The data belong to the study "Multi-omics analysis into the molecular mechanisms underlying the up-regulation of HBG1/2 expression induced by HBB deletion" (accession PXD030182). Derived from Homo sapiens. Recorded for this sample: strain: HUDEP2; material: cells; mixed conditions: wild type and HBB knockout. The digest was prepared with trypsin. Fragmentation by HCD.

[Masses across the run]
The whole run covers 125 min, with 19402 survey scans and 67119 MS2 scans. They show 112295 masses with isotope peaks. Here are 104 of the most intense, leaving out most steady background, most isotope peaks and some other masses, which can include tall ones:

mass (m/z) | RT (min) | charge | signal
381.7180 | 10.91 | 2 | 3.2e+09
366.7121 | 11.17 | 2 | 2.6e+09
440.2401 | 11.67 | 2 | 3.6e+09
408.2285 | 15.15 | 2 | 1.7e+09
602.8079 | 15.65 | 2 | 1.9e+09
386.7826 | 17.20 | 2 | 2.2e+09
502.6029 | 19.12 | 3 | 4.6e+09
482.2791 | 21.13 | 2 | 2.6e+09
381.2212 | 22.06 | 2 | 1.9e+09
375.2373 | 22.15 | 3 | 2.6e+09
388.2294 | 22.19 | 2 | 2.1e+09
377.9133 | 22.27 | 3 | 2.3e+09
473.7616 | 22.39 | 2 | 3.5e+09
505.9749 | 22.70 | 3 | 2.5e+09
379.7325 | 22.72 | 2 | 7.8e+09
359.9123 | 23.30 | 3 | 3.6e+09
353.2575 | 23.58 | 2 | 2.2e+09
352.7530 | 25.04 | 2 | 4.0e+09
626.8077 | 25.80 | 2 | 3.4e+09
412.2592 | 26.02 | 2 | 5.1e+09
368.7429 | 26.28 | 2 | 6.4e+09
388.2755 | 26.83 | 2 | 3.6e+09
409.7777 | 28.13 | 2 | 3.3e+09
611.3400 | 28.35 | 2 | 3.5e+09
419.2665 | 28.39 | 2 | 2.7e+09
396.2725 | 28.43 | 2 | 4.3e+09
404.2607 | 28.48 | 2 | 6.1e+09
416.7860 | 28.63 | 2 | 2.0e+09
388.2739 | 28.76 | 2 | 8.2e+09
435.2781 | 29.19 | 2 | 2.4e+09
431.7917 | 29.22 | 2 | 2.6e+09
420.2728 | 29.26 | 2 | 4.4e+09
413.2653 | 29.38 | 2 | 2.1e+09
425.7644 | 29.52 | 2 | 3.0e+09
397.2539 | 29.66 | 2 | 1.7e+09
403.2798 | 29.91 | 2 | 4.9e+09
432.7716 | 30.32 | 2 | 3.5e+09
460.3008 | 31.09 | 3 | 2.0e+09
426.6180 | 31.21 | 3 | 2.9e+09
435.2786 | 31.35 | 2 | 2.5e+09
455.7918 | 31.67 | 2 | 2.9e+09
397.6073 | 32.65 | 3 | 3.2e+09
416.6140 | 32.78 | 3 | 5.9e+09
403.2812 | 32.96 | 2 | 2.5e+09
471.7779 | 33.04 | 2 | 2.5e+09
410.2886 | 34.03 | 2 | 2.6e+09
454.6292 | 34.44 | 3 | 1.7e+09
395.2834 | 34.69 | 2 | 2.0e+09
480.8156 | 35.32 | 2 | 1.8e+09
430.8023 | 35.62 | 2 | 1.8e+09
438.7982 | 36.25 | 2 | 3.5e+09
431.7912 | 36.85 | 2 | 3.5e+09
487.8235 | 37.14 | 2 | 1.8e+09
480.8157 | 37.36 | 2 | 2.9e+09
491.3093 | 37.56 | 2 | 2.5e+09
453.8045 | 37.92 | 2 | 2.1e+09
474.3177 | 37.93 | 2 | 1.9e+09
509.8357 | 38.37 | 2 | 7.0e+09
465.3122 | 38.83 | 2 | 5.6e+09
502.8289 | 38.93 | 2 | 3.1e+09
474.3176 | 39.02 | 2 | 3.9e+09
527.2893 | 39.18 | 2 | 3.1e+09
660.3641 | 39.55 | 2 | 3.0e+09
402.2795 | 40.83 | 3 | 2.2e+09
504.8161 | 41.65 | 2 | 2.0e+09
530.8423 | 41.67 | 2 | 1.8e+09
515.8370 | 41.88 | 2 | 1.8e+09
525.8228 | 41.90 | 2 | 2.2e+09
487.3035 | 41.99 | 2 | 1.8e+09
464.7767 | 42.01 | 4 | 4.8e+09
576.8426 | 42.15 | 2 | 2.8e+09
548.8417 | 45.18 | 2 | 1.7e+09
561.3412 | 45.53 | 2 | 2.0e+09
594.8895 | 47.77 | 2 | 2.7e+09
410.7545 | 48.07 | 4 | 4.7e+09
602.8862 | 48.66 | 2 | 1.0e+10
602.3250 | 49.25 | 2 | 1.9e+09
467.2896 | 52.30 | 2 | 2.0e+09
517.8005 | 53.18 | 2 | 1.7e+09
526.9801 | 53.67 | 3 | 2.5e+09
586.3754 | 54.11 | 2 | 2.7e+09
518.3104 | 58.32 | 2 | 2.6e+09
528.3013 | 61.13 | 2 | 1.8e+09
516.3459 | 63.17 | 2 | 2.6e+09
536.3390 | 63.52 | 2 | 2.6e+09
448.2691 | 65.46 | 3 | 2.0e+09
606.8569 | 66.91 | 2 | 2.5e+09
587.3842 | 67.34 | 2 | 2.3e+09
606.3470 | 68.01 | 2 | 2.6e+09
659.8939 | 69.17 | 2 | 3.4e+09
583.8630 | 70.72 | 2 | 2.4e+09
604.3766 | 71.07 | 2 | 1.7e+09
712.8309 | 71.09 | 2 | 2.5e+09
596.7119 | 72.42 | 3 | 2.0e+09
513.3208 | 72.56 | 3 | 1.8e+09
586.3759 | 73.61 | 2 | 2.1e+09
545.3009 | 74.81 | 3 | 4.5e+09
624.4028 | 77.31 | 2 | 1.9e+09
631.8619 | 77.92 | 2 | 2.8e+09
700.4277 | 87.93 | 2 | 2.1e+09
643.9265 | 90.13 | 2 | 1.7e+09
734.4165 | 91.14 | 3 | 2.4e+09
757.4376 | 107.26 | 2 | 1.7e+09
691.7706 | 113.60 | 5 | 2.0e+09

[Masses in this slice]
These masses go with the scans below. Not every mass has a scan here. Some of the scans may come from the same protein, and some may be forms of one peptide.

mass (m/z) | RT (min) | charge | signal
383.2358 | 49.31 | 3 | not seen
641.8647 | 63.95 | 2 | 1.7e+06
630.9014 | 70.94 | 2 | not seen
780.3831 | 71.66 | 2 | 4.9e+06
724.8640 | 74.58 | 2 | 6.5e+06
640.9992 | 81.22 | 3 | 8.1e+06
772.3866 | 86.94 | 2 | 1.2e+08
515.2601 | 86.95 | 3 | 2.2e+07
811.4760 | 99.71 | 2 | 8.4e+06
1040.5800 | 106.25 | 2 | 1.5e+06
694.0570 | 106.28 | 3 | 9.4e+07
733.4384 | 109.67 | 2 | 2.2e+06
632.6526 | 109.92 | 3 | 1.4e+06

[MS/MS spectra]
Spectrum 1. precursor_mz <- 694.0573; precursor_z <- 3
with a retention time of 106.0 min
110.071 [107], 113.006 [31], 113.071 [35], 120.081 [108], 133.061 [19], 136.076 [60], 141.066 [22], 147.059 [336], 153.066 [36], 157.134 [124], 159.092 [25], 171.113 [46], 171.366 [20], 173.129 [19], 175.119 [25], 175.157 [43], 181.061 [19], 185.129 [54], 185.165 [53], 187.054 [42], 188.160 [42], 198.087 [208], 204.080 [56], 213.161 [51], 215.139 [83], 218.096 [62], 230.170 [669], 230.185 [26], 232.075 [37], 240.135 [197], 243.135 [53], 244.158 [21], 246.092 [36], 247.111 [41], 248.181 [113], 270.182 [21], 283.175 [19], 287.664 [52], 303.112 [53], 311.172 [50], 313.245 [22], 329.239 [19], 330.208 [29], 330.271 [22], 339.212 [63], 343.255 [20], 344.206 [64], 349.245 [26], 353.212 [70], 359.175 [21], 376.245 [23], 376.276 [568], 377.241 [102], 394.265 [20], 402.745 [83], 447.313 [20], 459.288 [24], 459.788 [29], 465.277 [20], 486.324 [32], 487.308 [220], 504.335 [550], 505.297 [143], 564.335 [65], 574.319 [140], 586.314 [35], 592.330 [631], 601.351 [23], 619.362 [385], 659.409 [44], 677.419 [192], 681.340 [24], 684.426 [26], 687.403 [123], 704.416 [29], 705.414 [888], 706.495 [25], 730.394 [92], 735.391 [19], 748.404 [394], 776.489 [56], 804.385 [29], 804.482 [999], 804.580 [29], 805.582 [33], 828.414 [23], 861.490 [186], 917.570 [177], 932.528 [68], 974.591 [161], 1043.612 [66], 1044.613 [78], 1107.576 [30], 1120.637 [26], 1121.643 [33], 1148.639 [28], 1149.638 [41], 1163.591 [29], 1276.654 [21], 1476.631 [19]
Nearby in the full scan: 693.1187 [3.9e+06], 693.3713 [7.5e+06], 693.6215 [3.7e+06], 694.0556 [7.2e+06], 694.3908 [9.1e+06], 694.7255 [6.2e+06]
Matched peaks:
120.081,imm F
157.134,internal AL-CO
171.113,internal IG
185.129,internal AL
185.165,internal IV-CO
204.080,internal GC[+71.0371]-CO
213.161,internal IV
215.139,internal LE-CO
218.096,internal C[+71.0371]A-CO
230.170,whole tag
232.075,internal GC[+71.0371]
243.135,internal LE
244.158,y2-NH3²⁺
246.092,internal C[+71.0371]A
270.182,internal VIG
303.112,internal GC[+71.0371]A
349.245,a1
359.175,internal C[+71.0371]AL
376.276,y1
377.241,b1
486.324,y2-H2O
487.308,y2-NH3
504.335,y2
505.297,b2
564.335,a3
574.319,b3-H2O
592.330,b3
601.351,y3-H2O
619.362,y3
677.419,a4
687.403,b4-H2O
705.414,b4
730.394,y4-H2O
748.404,y4
776.489,a5
804.482,b5
861.490,y5
917.570,b6
932.528,y6
974.591,b7
1120.637,a8
1121.643,a8+i
1148.639,b8
1163.591,y8
First choice: [+229.1629]-FQSIVIGC[+71.0371]ALEDQK[+229.1629], 90%
Protein: BAG family molecular chaperone regulator 2 (BAG2, O95816)

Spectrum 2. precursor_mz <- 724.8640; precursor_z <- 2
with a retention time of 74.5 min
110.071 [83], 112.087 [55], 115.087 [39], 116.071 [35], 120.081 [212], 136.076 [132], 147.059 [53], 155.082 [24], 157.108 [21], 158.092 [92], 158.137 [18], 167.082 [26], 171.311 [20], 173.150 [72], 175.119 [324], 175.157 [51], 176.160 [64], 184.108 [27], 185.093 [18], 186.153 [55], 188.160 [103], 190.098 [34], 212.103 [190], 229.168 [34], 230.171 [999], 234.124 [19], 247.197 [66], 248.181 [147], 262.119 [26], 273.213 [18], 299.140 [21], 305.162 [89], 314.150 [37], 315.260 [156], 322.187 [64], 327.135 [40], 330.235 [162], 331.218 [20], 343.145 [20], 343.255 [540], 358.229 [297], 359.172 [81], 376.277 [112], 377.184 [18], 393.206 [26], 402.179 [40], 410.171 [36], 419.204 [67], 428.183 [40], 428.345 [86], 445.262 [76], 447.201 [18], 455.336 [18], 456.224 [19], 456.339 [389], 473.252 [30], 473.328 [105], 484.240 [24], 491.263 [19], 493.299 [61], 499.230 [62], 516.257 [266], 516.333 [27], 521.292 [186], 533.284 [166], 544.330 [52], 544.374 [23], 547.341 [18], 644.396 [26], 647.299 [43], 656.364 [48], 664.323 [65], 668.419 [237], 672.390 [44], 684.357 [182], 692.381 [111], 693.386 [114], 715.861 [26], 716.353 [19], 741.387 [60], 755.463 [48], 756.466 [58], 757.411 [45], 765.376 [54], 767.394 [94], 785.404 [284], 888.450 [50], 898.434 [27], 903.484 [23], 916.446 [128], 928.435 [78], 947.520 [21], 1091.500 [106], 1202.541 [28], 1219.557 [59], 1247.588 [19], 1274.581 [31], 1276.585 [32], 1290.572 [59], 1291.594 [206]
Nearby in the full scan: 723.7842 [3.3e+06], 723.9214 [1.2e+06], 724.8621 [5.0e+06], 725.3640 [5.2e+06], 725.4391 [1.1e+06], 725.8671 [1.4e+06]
Matched peaks:
112.087,imm R-NH3
120.081,imm F
136.076,imm Y
157.108,y1-H2O
158.092,y1-NH3
175.119,y1
230.171,whole tag
305.162,y2-NH3
322.187,y2
330.235,a1
343.145,internal MPN
358.229,b1
359.172,internal PNF
410.171,internal YYT-H2O
419.204,y3-NH3
428.183,internal YYT
493.299,a2
516.257,y4-NH3
521.292,b2
533.284,y4
647.299,y5-NH3
656.364,a3
664.323,y5
684.357,b3
715.861,prec-H2O²⁺
716.353,prec-NH3²⁺
757.411,a4
765.376,y6
767.394,b4-H2O
785.404,b4
888.450,a5
898.434,b5-H2O
916.446,b5
928.435,y7
1091.500,y8
First choice: [TMT6plex]-QYYTMPNFR, 99%
Protein: Beta-1,4-mannosyl-glycoprotein 4-beta-N-acetylglucosaminyltransferase (MGAT3, Q09327)

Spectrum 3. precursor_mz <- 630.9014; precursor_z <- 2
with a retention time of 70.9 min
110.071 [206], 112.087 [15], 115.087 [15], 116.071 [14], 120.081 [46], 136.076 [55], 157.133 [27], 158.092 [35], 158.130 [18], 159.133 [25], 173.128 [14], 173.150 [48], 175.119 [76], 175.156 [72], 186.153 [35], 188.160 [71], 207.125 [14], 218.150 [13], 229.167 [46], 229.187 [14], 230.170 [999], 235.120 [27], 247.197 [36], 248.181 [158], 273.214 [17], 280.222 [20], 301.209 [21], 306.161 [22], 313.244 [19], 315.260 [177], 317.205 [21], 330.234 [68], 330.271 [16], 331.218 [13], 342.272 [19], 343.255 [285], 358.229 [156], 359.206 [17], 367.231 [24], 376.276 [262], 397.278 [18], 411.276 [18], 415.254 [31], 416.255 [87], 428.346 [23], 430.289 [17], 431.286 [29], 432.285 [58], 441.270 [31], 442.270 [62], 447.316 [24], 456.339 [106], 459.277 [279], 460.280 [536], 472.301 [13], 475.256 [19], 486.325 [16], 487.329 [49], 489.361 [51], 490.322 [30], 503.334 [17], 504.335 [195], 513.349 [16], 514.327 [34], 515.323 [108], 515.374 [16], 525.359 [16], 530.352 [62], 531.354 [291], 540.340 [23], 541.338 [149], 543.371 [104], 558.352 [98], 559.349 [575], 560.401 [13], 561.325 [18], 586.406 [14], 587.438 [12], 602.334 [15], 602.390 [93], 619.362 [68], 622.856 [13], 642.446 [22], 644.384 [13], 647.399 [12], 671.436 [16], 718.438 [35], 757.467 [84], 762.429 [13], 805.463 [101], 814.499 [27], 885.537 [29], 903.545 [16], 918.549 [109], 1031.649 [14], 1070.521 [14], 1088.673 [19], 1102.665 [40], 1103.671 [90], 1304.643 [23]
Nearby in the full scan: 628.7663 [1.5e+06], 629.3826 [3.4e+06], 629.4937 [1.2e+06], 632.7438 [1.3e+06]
Matched peaks:
230.170,whole tag
315.260,a1
343.255,b1
376.276,y1
428.346,a2
430.289,y2-NH3
447.316,y2
456.339,b2
486.325,y3-H2O
504.335,y3
515.374,a3
525.359,b3-H2O
543.371,b3
602.334,y4-NH3
619.362,y4
642.446,b4
718.438,y5
757.467,b5
805.463,y6
918.549,y7
First choice: [TMT6plex]-IISVDGAK[TMT6plex], 99%
Protein: Homer protein homolog 2 (HOMER2, Q9NSB8)

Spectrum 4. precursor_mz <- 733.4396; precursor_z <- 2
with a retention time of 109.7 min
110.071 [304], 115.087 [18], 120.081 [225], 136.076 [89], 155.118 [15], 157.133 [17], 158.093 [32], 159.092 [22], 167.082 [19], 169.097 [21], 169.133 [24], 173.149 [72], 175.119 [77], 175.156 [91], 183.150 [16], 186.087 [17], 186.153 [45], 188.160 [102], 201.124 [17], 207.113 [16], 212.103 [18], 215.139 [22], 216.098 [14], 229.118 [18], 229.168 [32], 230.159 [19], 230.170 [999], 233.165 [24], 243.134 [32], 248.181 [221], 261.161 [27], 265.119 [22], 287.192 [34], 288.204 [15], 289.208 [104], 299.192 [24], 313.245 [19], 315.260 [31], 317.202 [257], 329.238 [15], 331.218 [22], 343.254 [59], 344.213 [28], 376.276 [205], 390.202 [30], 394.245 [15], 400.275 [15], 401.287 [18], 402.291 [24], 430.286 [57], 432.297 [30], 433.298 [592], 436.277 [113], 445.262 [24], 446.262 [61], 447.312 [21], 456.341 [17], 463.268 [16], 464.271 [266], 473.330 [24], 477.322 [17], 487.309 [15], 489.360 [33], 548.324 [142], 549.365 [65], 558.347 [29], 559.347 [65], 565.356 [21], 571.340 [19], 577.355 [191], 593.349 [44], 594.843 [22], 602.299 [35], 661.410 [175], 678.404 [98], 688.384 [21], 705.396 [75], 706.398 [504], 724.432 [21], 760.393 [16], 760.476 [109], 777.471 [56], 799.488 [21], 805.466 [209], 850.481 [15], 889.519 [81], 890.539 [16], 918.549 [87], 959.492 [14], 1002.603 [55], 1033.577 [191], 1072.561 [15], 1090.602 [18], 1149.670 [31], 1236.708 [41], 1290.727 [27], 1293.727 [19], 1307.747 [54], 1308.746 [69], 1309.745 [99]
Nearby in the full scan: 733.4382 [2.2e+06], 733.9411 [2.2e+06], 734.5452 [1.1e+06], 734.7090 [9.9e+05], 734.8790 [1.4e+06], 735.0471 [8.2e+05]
Matched peaks:
120.081,imm F
201.124,internal EV-CO
215.139,internal LE-CO
229.118,internal EV
230.170,whole tag
233.165,internal FL-CO
243.134,internal LE
261.161,internal FL
289.208,a1
317.202,b1
376.276,y1
390.202,internal FLE
433.298,y2
436.277,a2
445.262,y6²⁺
446.262,b2-H2O
464.271,b2
548.324,y3
549.365,a3
559.347,b3-H2O
577.355,b3
661.410,y4
678.404,a4
688.384,b4-H2O
706.398,b4
724.432,prec-H2O²⁺
760.476,y5
777.471,a5
805.466,b5
889.519,y6
918.549,b6
1002.603,y7
1033.577,b7
1090.602,b8
1149.670,y8
First choice: [TMT6plex]-SFLEVLDGK[TMT6plex], 99%
Protein: Homer protein homolog 2 (HOMER2, Q9NSB8)

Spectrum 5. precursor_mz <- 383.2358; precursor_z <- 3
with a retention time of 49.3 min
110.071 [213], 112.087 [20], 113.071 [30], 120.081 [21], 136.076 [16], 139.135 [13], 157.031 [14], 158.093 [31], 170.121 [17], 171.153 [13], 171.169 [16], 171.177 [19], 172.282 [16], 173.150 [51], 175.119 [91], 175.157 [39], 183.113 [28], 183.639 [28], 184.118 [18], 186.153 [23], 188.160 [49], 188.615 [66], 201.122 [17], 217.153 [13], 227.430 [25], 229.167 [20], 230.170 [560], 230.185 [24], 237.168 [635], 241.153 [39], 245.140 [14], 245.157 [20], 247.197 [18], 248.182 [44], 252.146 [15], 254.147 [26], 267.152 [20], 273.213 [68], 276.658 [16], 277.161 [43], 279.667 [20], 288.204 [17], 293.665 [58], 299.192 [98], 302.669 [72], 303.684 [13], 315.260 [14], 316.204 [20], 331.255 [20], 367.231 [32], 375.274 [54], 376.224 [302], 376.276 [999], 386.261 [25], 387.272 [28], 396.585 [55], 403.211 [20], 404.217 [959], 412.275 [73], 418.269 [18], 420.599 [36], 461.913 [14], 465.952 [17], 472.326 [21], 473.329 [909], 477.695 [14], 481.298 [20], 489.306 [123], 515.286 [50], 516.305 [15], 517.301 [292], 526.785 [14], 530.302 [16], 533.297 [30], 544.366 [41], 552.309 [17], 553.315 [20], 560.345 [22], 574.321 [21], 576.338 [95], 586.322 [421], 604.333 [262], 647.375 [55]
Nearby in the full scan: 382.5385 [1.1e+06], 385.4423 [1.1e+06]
Matched peaks: -
First choice: unknown

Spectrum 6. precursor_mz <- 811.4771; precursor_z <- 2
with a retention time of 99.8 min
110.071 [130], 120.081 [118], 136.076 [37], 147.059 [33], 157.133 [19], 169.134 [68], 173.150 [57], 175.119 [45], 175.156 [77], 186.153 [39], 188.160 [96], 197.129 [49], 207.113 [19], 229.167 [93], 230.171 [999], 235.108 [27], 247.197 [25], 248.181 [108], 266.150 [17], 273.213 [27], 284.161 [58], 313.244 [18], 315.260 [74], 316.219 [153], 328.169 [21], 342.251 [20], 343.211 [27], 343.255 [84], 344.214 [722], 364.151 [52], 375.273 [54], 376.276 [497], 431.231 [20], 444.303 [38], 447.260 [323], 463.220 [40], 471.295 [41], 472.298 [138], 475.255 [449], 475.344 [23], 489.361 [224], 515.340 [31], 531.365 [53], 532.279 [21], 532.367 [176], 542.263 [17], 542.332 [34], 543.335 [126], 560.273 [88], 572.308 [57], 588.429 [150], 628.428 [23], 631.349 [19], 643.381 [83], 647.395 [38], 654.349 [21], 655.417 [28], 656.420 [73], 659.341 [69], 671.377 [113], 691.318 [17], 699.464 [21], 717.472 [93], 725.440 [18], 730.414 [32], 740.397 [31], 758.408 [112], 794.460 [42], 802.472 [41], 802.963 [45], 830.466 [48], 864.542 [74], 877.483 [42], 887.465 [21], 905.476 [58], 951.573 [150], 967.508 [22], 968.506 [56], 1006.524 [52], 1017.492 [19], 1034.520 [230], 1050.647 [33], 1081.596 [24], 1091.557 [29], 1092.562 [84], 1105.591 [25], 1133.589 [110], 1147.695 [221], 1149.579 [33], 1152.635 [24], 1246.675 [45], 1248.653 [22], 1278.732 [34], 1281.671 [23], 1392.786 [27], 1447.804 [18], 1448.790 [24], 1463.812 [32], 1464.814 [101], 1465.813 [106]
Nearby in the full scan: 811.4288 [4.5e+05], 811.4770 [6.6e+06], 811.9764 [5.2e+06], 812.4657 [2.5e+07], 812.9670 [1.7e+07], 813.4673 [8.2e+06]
Matched peaks:
120.081,imm F
169.134,internal PV-CO
197.129,internal PV
207.113,internal SF-CO
230.171,whole tag
235.108,internal SF
266.150,internal PVS-H2O
284.161,internal PVS
316.219,a1
328.169,internal MPV
344.214,b1
364.151,internal SFE
376.276,y1
431.231,internal PVSF
447.260,a2
463.220,internal VSFE
475.255,b2
489.361,y2
560.273,internal PVSFE
572.308,b3
588.429,y3
643.381,a4
654.349,b4-NH3
659.341,internal PVSFEV
671.377,b4
699.464,y4-H2O
717.472,y4
730.414,a5
740.397,b5-H2O
758.408,b5
802.472,prec-H2O²⁺
802.963,prec-NH3²⁺
864.542,y5
877.483,a6
887.465,b6-H2O
905.476,b6
951.573,y6
1006.524,a7
1017.492,b7-NH3
1034.520,b7
1050.647,y7
1105.591,a8
1133.589,b8
1147.695,y8
1246.675,b9
1278.732,y9
First choice: [TMT6plex]-NMPVSFEVIK[TMT6plex], 99%
Protein: Double-stranded RNA-binding protein Staufen homolog 2 (STAU2, Q9NUL3)

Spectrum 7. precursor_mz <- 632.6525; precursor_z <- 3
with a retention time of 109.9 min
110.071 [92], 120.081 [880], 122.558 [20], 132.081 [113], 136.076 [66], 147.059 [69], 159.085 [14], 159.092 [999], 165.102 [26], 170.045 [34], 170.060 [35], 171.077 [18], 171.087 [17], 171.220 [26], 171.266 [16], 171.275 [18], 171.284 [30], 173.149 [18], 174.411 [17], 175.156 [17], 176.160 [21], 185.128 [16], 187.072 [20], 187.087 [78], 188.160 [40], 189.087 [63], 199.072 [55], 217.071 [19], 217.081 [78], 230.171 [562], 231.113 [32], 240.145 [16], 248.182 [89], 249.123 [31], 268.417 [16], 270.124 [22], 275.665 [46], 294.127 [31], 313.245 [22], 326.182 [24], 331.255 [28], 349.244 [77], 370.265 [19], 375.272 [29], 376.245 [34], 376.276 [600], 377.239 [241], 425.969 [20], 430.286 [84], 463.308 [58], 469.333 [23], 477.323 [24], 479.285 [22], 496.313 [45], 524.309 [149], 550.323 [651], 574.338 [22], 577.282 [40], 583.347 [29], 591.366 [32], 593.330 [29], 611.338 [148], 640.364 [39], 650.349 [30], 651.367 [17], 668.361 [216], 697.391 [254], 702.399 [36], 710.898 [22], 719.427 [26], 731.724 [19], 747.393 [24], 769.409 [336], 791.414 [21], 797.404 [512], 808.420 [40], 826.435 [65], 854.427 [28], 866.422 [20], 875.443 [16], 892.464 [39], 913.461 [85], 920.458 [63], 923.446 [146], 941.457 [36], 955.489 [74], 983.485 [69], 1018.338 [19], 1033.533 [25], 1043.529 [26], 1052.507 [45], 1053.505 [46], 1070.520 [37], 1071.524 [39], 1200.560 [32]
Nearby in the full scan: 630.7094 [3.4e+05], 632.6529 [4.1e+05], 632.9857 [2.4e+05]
Matched peaks:
120.081,imm F
159.092,imm W
187.072,internal GE
189.087,internal SE-CO
199.072,internal SE-H2O
217.081,internal SE
230.171,whole tag
275.665,y2²⁺
349.244,a1
376.276,y1
377.239,b1
496.313,a2
524.309,b2
550.323,y2
583.347,a3
593.330,b3-H2O
611.338,b3
640.364,a4
650.349,b4-H2O
668.361,b4
697.391,y3
769.409,a5
797.404,b5
808.420,y4-H2O
826.435,y4
913.461,y5
955.489,a6
983.485,b6
1052.507,b7-H2O
1053.505,b7-H2O+i
1070.520,b7
1071.524,b7+i
First choice: [+229.1629]-FFSGEWSEFC[+71.0371]K[+229.1629], 90%
Protein: Histidine protein methyltransferase 1 homolog (METTL18, O95568)

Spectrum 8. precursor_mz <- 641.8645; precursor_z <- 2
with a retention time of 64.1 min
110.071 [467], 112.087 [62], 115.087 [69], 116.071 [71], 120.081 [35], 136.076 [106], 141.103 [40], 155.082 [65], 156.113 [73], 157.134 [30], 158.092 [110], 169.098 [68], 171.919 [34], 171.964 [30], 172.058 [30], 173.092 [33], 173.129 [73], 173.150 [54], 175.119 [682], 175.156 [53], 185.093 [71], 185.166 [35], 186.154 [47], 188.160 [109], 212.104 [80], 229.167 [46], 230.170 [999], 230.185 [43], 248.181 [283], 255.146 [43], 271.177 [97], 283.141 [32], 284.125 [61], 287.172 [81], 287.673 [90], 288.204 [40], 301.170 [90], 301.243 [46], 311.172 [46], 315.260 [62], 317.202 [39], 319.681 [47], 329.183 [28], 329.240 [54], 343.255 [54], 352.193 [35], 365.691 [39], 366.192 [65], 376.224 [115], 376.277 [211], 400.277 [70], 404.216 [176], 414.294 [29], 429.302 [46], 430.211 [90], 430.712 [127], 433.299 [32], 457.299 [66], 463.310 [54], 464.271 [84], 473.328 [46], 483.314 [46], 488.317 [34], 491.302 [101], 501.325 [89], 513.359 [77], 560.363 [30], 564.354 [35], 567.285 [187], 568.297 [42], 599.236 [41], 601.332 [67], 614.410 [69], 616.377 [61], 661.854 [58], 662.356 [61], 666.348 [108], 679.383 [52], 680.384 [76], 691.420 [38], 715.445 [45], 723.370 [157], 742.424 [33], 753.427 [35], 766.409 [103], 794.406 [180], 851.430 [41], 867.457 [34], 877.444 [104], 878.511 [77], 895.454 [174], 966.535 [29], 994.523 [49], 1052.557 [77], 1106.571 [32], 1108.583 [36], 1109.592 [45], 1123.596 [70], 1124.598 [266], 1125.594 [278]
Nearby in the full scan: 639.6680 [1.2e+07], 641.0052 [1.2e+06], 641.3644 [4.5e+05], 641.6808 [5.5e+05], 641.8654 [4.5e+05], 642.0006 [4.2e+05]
Matched peaks:
112.087,imm R-NH3
136.076,imm Y
158.092,y1-NH3
175.119,y1
230.170,whole tag
271.177,y2-NH3
288.204,y2
329.183,internal VGAT
376.224,a1
404.216,b1
488.317,y4
567.285,b2
616.377,y6
666.348,b3
715.445,y7
723.370,b4
766.409,a5
794.406,b5
867.457,a6
877.444,b6-H2O
878.511,y8
895.454,b6
994.523,b7
First choice: [+229.1629]-C[+71.0371]YVGATVLR picked at isotope +1, 90%
Protein: Kelch-like protein 12 (KLHL12, Q53G59)

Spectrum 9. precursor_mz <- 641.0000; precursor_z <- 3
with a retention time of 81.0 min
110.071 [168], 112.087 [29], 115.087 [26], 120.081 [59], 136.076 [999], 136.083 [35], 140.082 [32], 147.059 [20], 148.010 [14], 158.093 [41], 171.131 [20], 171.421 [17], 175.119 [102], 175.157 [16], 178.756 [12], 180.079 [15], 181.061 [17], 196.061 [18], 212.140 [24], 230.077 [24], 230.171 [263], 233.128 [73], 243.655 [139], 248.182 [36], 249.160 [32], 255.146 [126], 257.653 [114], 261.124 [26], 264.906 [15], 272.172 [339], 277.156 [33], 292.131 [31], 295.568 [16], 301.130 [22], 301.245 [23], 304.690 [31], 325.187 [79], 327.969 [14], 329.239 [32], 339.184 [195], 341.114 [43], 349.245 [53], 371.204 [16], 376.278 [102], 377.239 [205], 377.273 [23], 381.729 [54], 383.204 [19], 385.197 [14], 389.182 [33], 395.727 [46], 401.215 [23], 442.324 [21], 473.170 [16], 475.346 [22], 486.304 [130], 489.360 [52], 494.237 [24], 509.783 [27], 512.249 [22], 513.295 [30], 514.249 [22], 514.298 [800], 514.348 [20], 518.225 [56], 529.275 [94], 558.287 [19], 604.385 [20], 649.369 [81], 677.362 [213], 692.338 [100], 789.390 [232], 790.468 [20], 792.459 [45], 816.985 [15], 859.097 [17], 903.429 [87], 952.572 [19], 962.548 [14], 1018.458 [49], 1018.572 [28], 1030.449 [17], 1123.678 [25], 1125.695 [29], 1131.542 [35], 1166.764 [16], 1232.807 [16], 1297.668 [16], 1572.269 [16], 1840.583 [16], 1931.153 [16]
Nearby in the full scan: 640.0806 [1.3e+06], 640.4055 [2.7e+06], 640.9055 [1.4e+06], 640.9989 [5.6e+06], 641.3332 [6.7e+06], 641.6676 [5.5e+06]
Matched peaks:
110.071,imm H
112.087,imm R-NH3
120.081,imm F
136.076,imm Y
158.093,y1-NH3
175.119,y1
230.077,internal DN
230.171,whole tag
233.128,internal PY-CO
249.160,internal YL-CO
255.146,y2-NH3
257.653,b2²⁺
261.124,internal PY
272.172,y2
277.156,internal YL
292.131,internal YQ
301.130,internal HY
339.184,b3²⁺
349.245,a1
377.239,b1
383.204,y3-H2O
389.182,internal PYQ
395.727,b4²⁺
401.215,y3
486.304,a2
509.783,b6²⁺
512.249,y4-NH3
514.298,b2
518.225,internal PYQE
529.275,y4
558.287,b7-NH3²⁺
649.369,a3
677.362,b3
692.338,y5
789.390,y6
903.429,y7
1018.458,y8
1131.542,y9
First choice: [TMT6plex]-FHYLLDNPYQEPR, 99%
Protein: Beta-1,4-mannosyl-glycoprotein 4-beta-N-acetylglucosaminyltransferase (MGAT3, Q09327)

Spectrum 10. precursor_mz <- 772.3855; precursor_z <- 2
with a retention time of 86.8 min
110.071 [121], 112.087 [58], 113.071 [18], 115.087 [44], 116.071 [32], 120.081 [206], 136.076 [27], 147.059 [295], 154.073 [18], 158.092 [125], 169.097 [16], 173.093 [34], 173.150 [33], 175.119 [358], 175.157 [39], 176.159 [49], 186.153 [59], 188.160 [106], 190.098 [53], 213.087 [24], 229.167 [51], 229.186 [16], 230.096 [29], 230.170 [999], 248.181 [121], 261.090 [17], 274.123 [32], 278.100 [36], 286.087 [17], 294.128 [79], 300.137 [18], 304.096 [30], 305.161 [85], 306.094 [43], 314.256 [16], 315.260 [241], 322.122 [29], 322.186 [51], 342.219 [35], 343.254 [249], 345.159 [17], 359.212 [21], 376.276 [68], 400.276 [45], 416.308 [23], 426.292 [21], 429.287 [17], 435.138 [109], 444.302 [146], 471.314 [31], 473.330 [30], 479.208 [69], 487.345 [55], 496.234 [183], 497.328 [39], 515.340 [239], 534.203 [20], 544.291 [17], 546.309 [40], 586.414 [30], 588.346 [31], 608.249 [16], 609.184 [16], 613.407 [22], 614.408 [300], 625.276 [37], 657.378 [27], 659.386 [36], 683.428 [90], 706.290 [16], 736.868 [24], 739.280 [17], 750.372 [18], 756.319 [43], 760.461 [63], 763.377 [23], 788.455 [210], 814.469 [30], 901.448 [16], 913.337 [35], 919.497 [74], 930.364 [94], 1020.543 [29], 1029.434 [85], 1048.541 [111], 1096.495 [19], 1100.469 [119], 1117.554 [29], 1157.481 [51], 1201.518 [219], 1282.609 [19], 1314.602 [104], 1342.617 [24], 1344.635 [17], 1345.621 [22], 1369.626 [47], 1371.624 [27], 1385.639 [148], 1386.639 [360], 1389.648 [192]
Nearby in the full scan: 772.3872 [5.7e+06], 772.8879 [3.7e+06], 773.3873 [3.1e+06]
Matched peaks:
112.087,imm R-NH3
120.081,imm F
158.092,y1-NH3
173.093,internal TA
175.119,y1
230.170,whole tag
261.090,internal ME
274.123,internal VC[+71.0371]
278.100,internal C[+71.0371]M-CO
286.087,internal EC[+71.0371]-H2O
294.128,internal C[+71.0371]F-CO
304.096,internal EC[+71.0371]
305.161,y2-NH3
306.094,internal C[+71.0371]M
315.260,a1
322.122,internal C[+71.0371]F
322.186,y2
343.254,b1
345.159,internal AVC[+71.0371]
416.308,a2
426.292,b2-H2O
435.138,internal C[+71.0371]ME
444.302,b2
479.208,y3-NH3
487.345,a3
496.234,y3
497.328,b3-H2O
515.340,b3
534.203,internal VC[+71.0371]ME
586.414,a4
608.249,y4-NH3
609.184,internal C[+71.0371]MEC[+71.0371]
614.408,b4
625.276,y4
756.319,y5
760.461,a5
763.377,prec-H2O²⁺
788.455,b5
913.337,y6-NH3
919.497,b6
930.364,y6
1020.543,a7
1029.434,y7
1048.541,b7
1100.469,y8
1201.518,y9
First choice: [+229.1629]-LTAVC[+71.0371]MEC[+71.0371]FR, 90%
Protein: Thymidine kinase, cytosolic (TK1, P04183)

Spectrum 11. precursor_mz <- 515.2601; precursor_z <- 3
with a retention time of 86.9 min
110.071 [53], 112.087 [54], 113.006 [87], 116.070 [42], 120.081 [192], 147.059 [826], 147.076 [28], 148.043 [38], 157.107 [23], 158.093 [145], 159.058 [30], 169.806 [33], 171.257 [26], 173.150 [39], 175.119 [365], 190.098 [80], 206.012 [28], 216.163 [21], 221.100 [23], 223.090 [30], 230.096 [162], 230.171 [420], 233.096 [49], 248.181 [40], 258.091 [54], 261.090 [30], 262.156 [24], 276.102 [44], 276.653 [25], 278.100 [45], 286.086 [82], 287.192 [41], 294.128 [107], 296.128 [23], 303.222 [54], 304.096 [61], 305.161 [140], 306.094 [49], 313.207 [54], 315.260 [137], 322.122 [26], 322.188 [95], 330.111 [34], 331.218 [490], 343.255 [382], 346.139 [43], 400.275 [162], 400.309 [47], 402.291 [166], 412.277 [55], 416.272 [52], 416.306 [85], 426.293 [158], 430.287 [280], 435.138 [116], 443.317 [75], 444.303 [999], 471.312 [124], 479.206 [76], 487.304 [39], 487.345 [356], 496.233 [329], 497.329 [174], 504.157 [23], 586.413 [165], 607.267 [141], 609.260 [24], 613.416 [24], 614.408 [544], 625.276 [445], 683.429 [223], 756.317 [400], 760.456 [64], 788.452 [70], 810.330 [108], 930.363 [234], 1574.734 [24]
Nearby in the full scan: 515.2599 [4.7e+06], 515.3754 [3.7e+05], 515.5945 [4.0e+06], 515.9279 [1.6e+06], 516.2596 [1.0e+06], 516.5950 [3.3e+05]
The same neutral mass as scan 10, at another charge and at about the same time. Recurring here: that scan's b4, b5, y1, y2, y3, y4, y5 and y6.
Matched peaks:
112.087,imm R-NH3
120.081,imm F
157.107,y1-H2O
158.093,y1-NH3
175.119,y1
230.171,whole tag
233.096,internal ME-CO
261.090,internal ME
276.102,internal EC[+71.0371]-CO
278.100,internal C[+71.0371]M-CO
286.086,internal EC[+71.0371]-H2O
294.128,internal C[+71.0371]F-CO
304.096,internal EC[+71.0371]
305.161,y2-NH3
306.094,internal C[+71.0371]M
315.260,a1
322.122,internal C[+71.0371]F
322.188,y2
343.255,b1
416.306,a2
426.293,b2-H2O
435.138,internal C[+71.0371]ME
444.303,b2
479.206,y3-NH3
487.345,a3
496.233,y3
497.329,b3-H2O
586.413,a4
607.267,y4-H2O
614.408,b4
625.276,y4
756.317,y5
760.456,a5
788.452,b5
930.363,y6
First choice: [+229.1629]-LTAVC[+71.0371]MEC[+71.0371]FR, 90%
Protein: Thymidine kinase, cytosolic (TK1, P04183)

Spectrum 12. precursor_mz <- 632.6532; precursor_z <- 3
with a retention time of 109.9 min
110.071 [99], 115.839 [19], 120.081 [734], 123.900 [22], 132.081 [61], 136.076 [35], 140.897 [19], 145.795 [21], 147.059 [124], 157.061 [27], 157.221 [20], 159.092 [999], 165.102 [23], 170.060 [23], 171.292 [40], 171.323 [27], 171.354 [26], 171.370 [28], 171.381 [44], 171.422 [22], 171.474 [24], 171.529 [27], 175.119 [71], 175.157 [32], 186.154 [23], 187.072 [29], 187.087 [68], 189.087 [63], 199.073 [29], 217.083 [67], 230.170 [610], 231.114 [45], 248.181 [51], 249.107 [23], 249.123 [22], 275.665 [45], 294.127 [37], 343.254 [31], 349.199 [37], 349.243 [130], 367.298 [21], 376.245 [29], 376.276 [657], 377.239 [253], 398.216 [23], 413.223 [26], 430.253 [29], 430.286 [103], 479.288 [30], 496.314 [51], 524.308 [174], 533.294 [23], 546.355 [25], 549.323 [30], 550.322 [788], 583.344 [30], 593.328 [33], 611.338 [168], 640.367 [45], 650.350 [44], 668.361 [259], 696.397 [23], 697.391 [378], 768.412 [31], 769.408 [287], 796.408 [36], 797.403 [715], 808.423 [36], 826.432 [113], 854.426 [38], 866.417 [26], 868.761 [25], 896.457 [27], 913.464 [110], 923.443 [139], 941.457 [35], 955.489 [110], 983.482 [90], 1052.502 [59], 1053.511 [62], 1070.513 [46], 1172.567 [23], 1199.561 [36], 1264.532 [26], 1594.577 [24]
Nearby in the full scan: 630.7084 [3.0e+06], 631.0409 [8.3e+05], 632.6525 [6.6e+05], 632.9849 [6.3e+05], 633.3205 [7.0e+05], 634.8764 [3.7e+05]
Same precursor as scan 7 and at about the same time. Recurring here: that scan's b6, b7, y1, y2, y2²⁺, y3, y4 and y5.
Matched peaks:
120.081,imm F
159.092,imm W
187.072,internal GE
189.087,internal SE-CO
199.073,internal SE-H2O
217.083,internal SE
230.170,whole tag
275.665,y2²⁺
349.199,y3²⁺
349.243,a1
376.276,y1
377.239,b1
496.314,a2
524.308,b2
533.294,y2-NH3
550.322,y2
583.344,a3
593.328,b3-H2O
611.338,b3
640.367,a4
650.350,b4-H2O
668.361,b4
697.391,y3
769.408,a5
797.403,b5
808.423,y4-H2O
826.432,y4
913.464,y5
955.489,a6
983.482,b6
1052.502,b7-H2O
1053.511,b7-H2O+i
1070.513,b7
1199.561,b8
First choice: [+229.1629]-FFSGEWSEFC[+71.0371]K[+229.1629], 90%
Protein: Histidine protein methyltransferase 1 homolog (METTL18, O95568)

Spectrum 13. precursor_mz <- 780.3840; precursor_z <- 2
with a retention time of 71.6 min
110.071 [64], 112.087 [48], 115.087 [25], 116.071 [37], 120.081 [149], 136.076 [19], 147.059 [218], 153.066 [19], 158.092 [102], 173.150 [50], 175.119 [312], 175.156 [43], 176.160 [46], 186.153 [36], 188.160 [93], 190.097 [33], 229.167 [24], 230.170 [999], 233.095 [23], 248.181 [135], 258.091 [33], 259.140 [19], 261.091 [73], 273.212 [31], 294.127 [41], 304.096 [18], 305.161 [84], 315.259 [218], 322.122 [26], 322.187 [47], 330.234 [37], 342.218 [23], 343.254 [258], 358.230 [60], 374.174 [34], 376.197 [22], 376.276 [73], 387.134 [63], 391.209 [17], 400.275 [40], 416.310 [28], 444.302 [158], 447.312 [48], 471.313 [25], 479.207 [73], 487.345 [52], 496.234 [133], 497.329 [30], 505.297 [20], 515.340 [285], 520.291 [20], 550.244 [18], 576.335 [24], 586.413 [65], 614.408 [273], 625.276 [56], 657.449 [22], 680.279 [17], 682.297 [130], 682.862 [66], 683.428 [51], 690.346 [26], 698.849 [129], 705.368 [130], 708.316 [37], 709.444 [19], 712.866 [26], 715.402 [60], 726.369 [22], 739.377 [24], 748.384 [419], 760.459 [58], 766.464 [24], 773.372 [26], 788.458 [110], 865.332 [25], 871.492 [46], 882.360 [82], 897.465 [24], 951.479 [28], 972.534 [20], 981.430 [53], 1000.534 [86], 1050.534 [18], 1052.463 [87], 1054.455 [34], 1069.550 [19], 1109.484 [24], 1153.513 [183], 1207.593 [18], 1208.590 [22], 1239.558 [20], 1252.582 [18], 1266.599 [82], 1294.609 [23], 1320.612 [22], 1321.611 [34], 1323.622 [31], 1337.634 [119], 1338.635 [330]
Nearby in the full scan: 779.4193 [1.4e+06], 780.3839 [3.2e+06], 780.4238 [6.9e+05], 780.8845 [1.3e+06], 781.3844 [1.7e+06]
Against scan 11, this peptide measures about 15.99 Da heavier. Recurring here: scan 11's b1, b2, b4, b5, y1, y2, y3 and y4.
Matched peaks:
112.087,imm R-NH3
120.081,imm F
158.092,y1-NH3
175.119,y1
230.170,whole tag
305.161,y2-NH3
315.259,a1
322.187,y2
343.254,b1
416.310,a2
444.302,b2
479.207,y3-NH3
487.345,a3
496.234,y3
497.329,b3-H2O
515.340,b3
586.413,a4
614.408,b4
625.276,y4
708.316,y5-CH4SO
748.384,prec-CH4SO²⁺
760.459,a5
788.458,b5
871.492,b6-CH4SO
882.360,y6-CH4SO
981.430,y7-CH4SO
1000.534,b7-CH4SO
1052.463,y8-CH4SO
1153.513,y9-CH4SO
First choice: [+229.1629]-LTAVC[+71.0371]M[+15.9949]EC[+71.0371]FR, 90%
Protein: Thymidine kinase, cytosolic (TK1, P04183)

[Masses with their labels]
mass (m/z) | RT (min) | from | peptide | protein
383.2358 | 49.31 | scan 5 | unknown | -
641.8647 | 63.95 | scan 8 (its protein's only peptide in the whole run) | [+229.1629]-C[+71.0371]YVGATVLR picked at isotope +1 | KLHL12 (rests on one peptide)
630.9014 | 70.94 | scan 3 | [TMT6plex]-IISVDGAK[TMT6plex] | HOMER2
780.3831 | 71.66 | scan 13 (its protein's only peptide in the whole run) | [+229.1629]-LTAVC[+71.0371]M[+15.9949]EC[+71.0371]FR | TK1 (rests on one peptide)
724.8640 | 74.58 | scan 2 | [TMT6plex]-QYYTMPNFR | MGAT3
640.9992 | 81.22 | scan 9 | [TMT6plex]-FHYLLDNPYQEPR | MGAT3
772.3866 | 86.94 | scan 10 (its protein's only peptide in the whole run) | [+229.1629]-LTAVC[+71.0371]MEC[+71.0371]FR | TK1 (rests on one peptide)
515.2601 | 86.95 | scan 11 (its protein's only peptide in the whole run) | [+229.1629]-LTAVC[+71.0371]MEC[+71.0371]FR | TK1 (rests on one peptide)
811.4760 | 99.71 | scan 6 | [TMT6plex]-NMPVSFEVIK[TMT6plex] | STAU2
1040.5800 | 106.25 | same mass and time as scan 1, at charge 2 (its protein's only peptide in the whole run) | [+229.1629]-FQSIVIGC[+71.0371]ALEDQK[+229.1629] | BAG2 (rests on one peptide)
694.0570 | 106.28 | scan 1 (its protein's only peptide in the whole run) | [+229.1629]-FQSIVIGC[+71.0371]ALEDQK[+229.1629] | BAG2 (rests on one peptide)
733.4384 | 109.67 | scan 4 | [TMT6plex]-SFLEVLDGK[TMT6plex] | HOMER2
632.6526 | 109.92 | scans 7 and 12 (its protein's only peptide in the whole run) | [+229.1629]-FFSGEWSEFC[+71.0371]K[+229.1629] | METTL18 (rests on one peptide)

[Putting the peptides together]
- Scans 2 and 9: 2 peptides of Beta-1,4-mannosyl-glycoprotein 4-beta-N-acetylglucosaminyltransferase (MGAT3, Q09327). These scans cover residues 385-393 and 494-506 of its 533 residues.
- Scans 3 and 4: 2 peptides of Homer protein homolog 2 (HOMER2, Q9NSB8). These scans cover residues 47-54 and 328-336 of its 354 residues.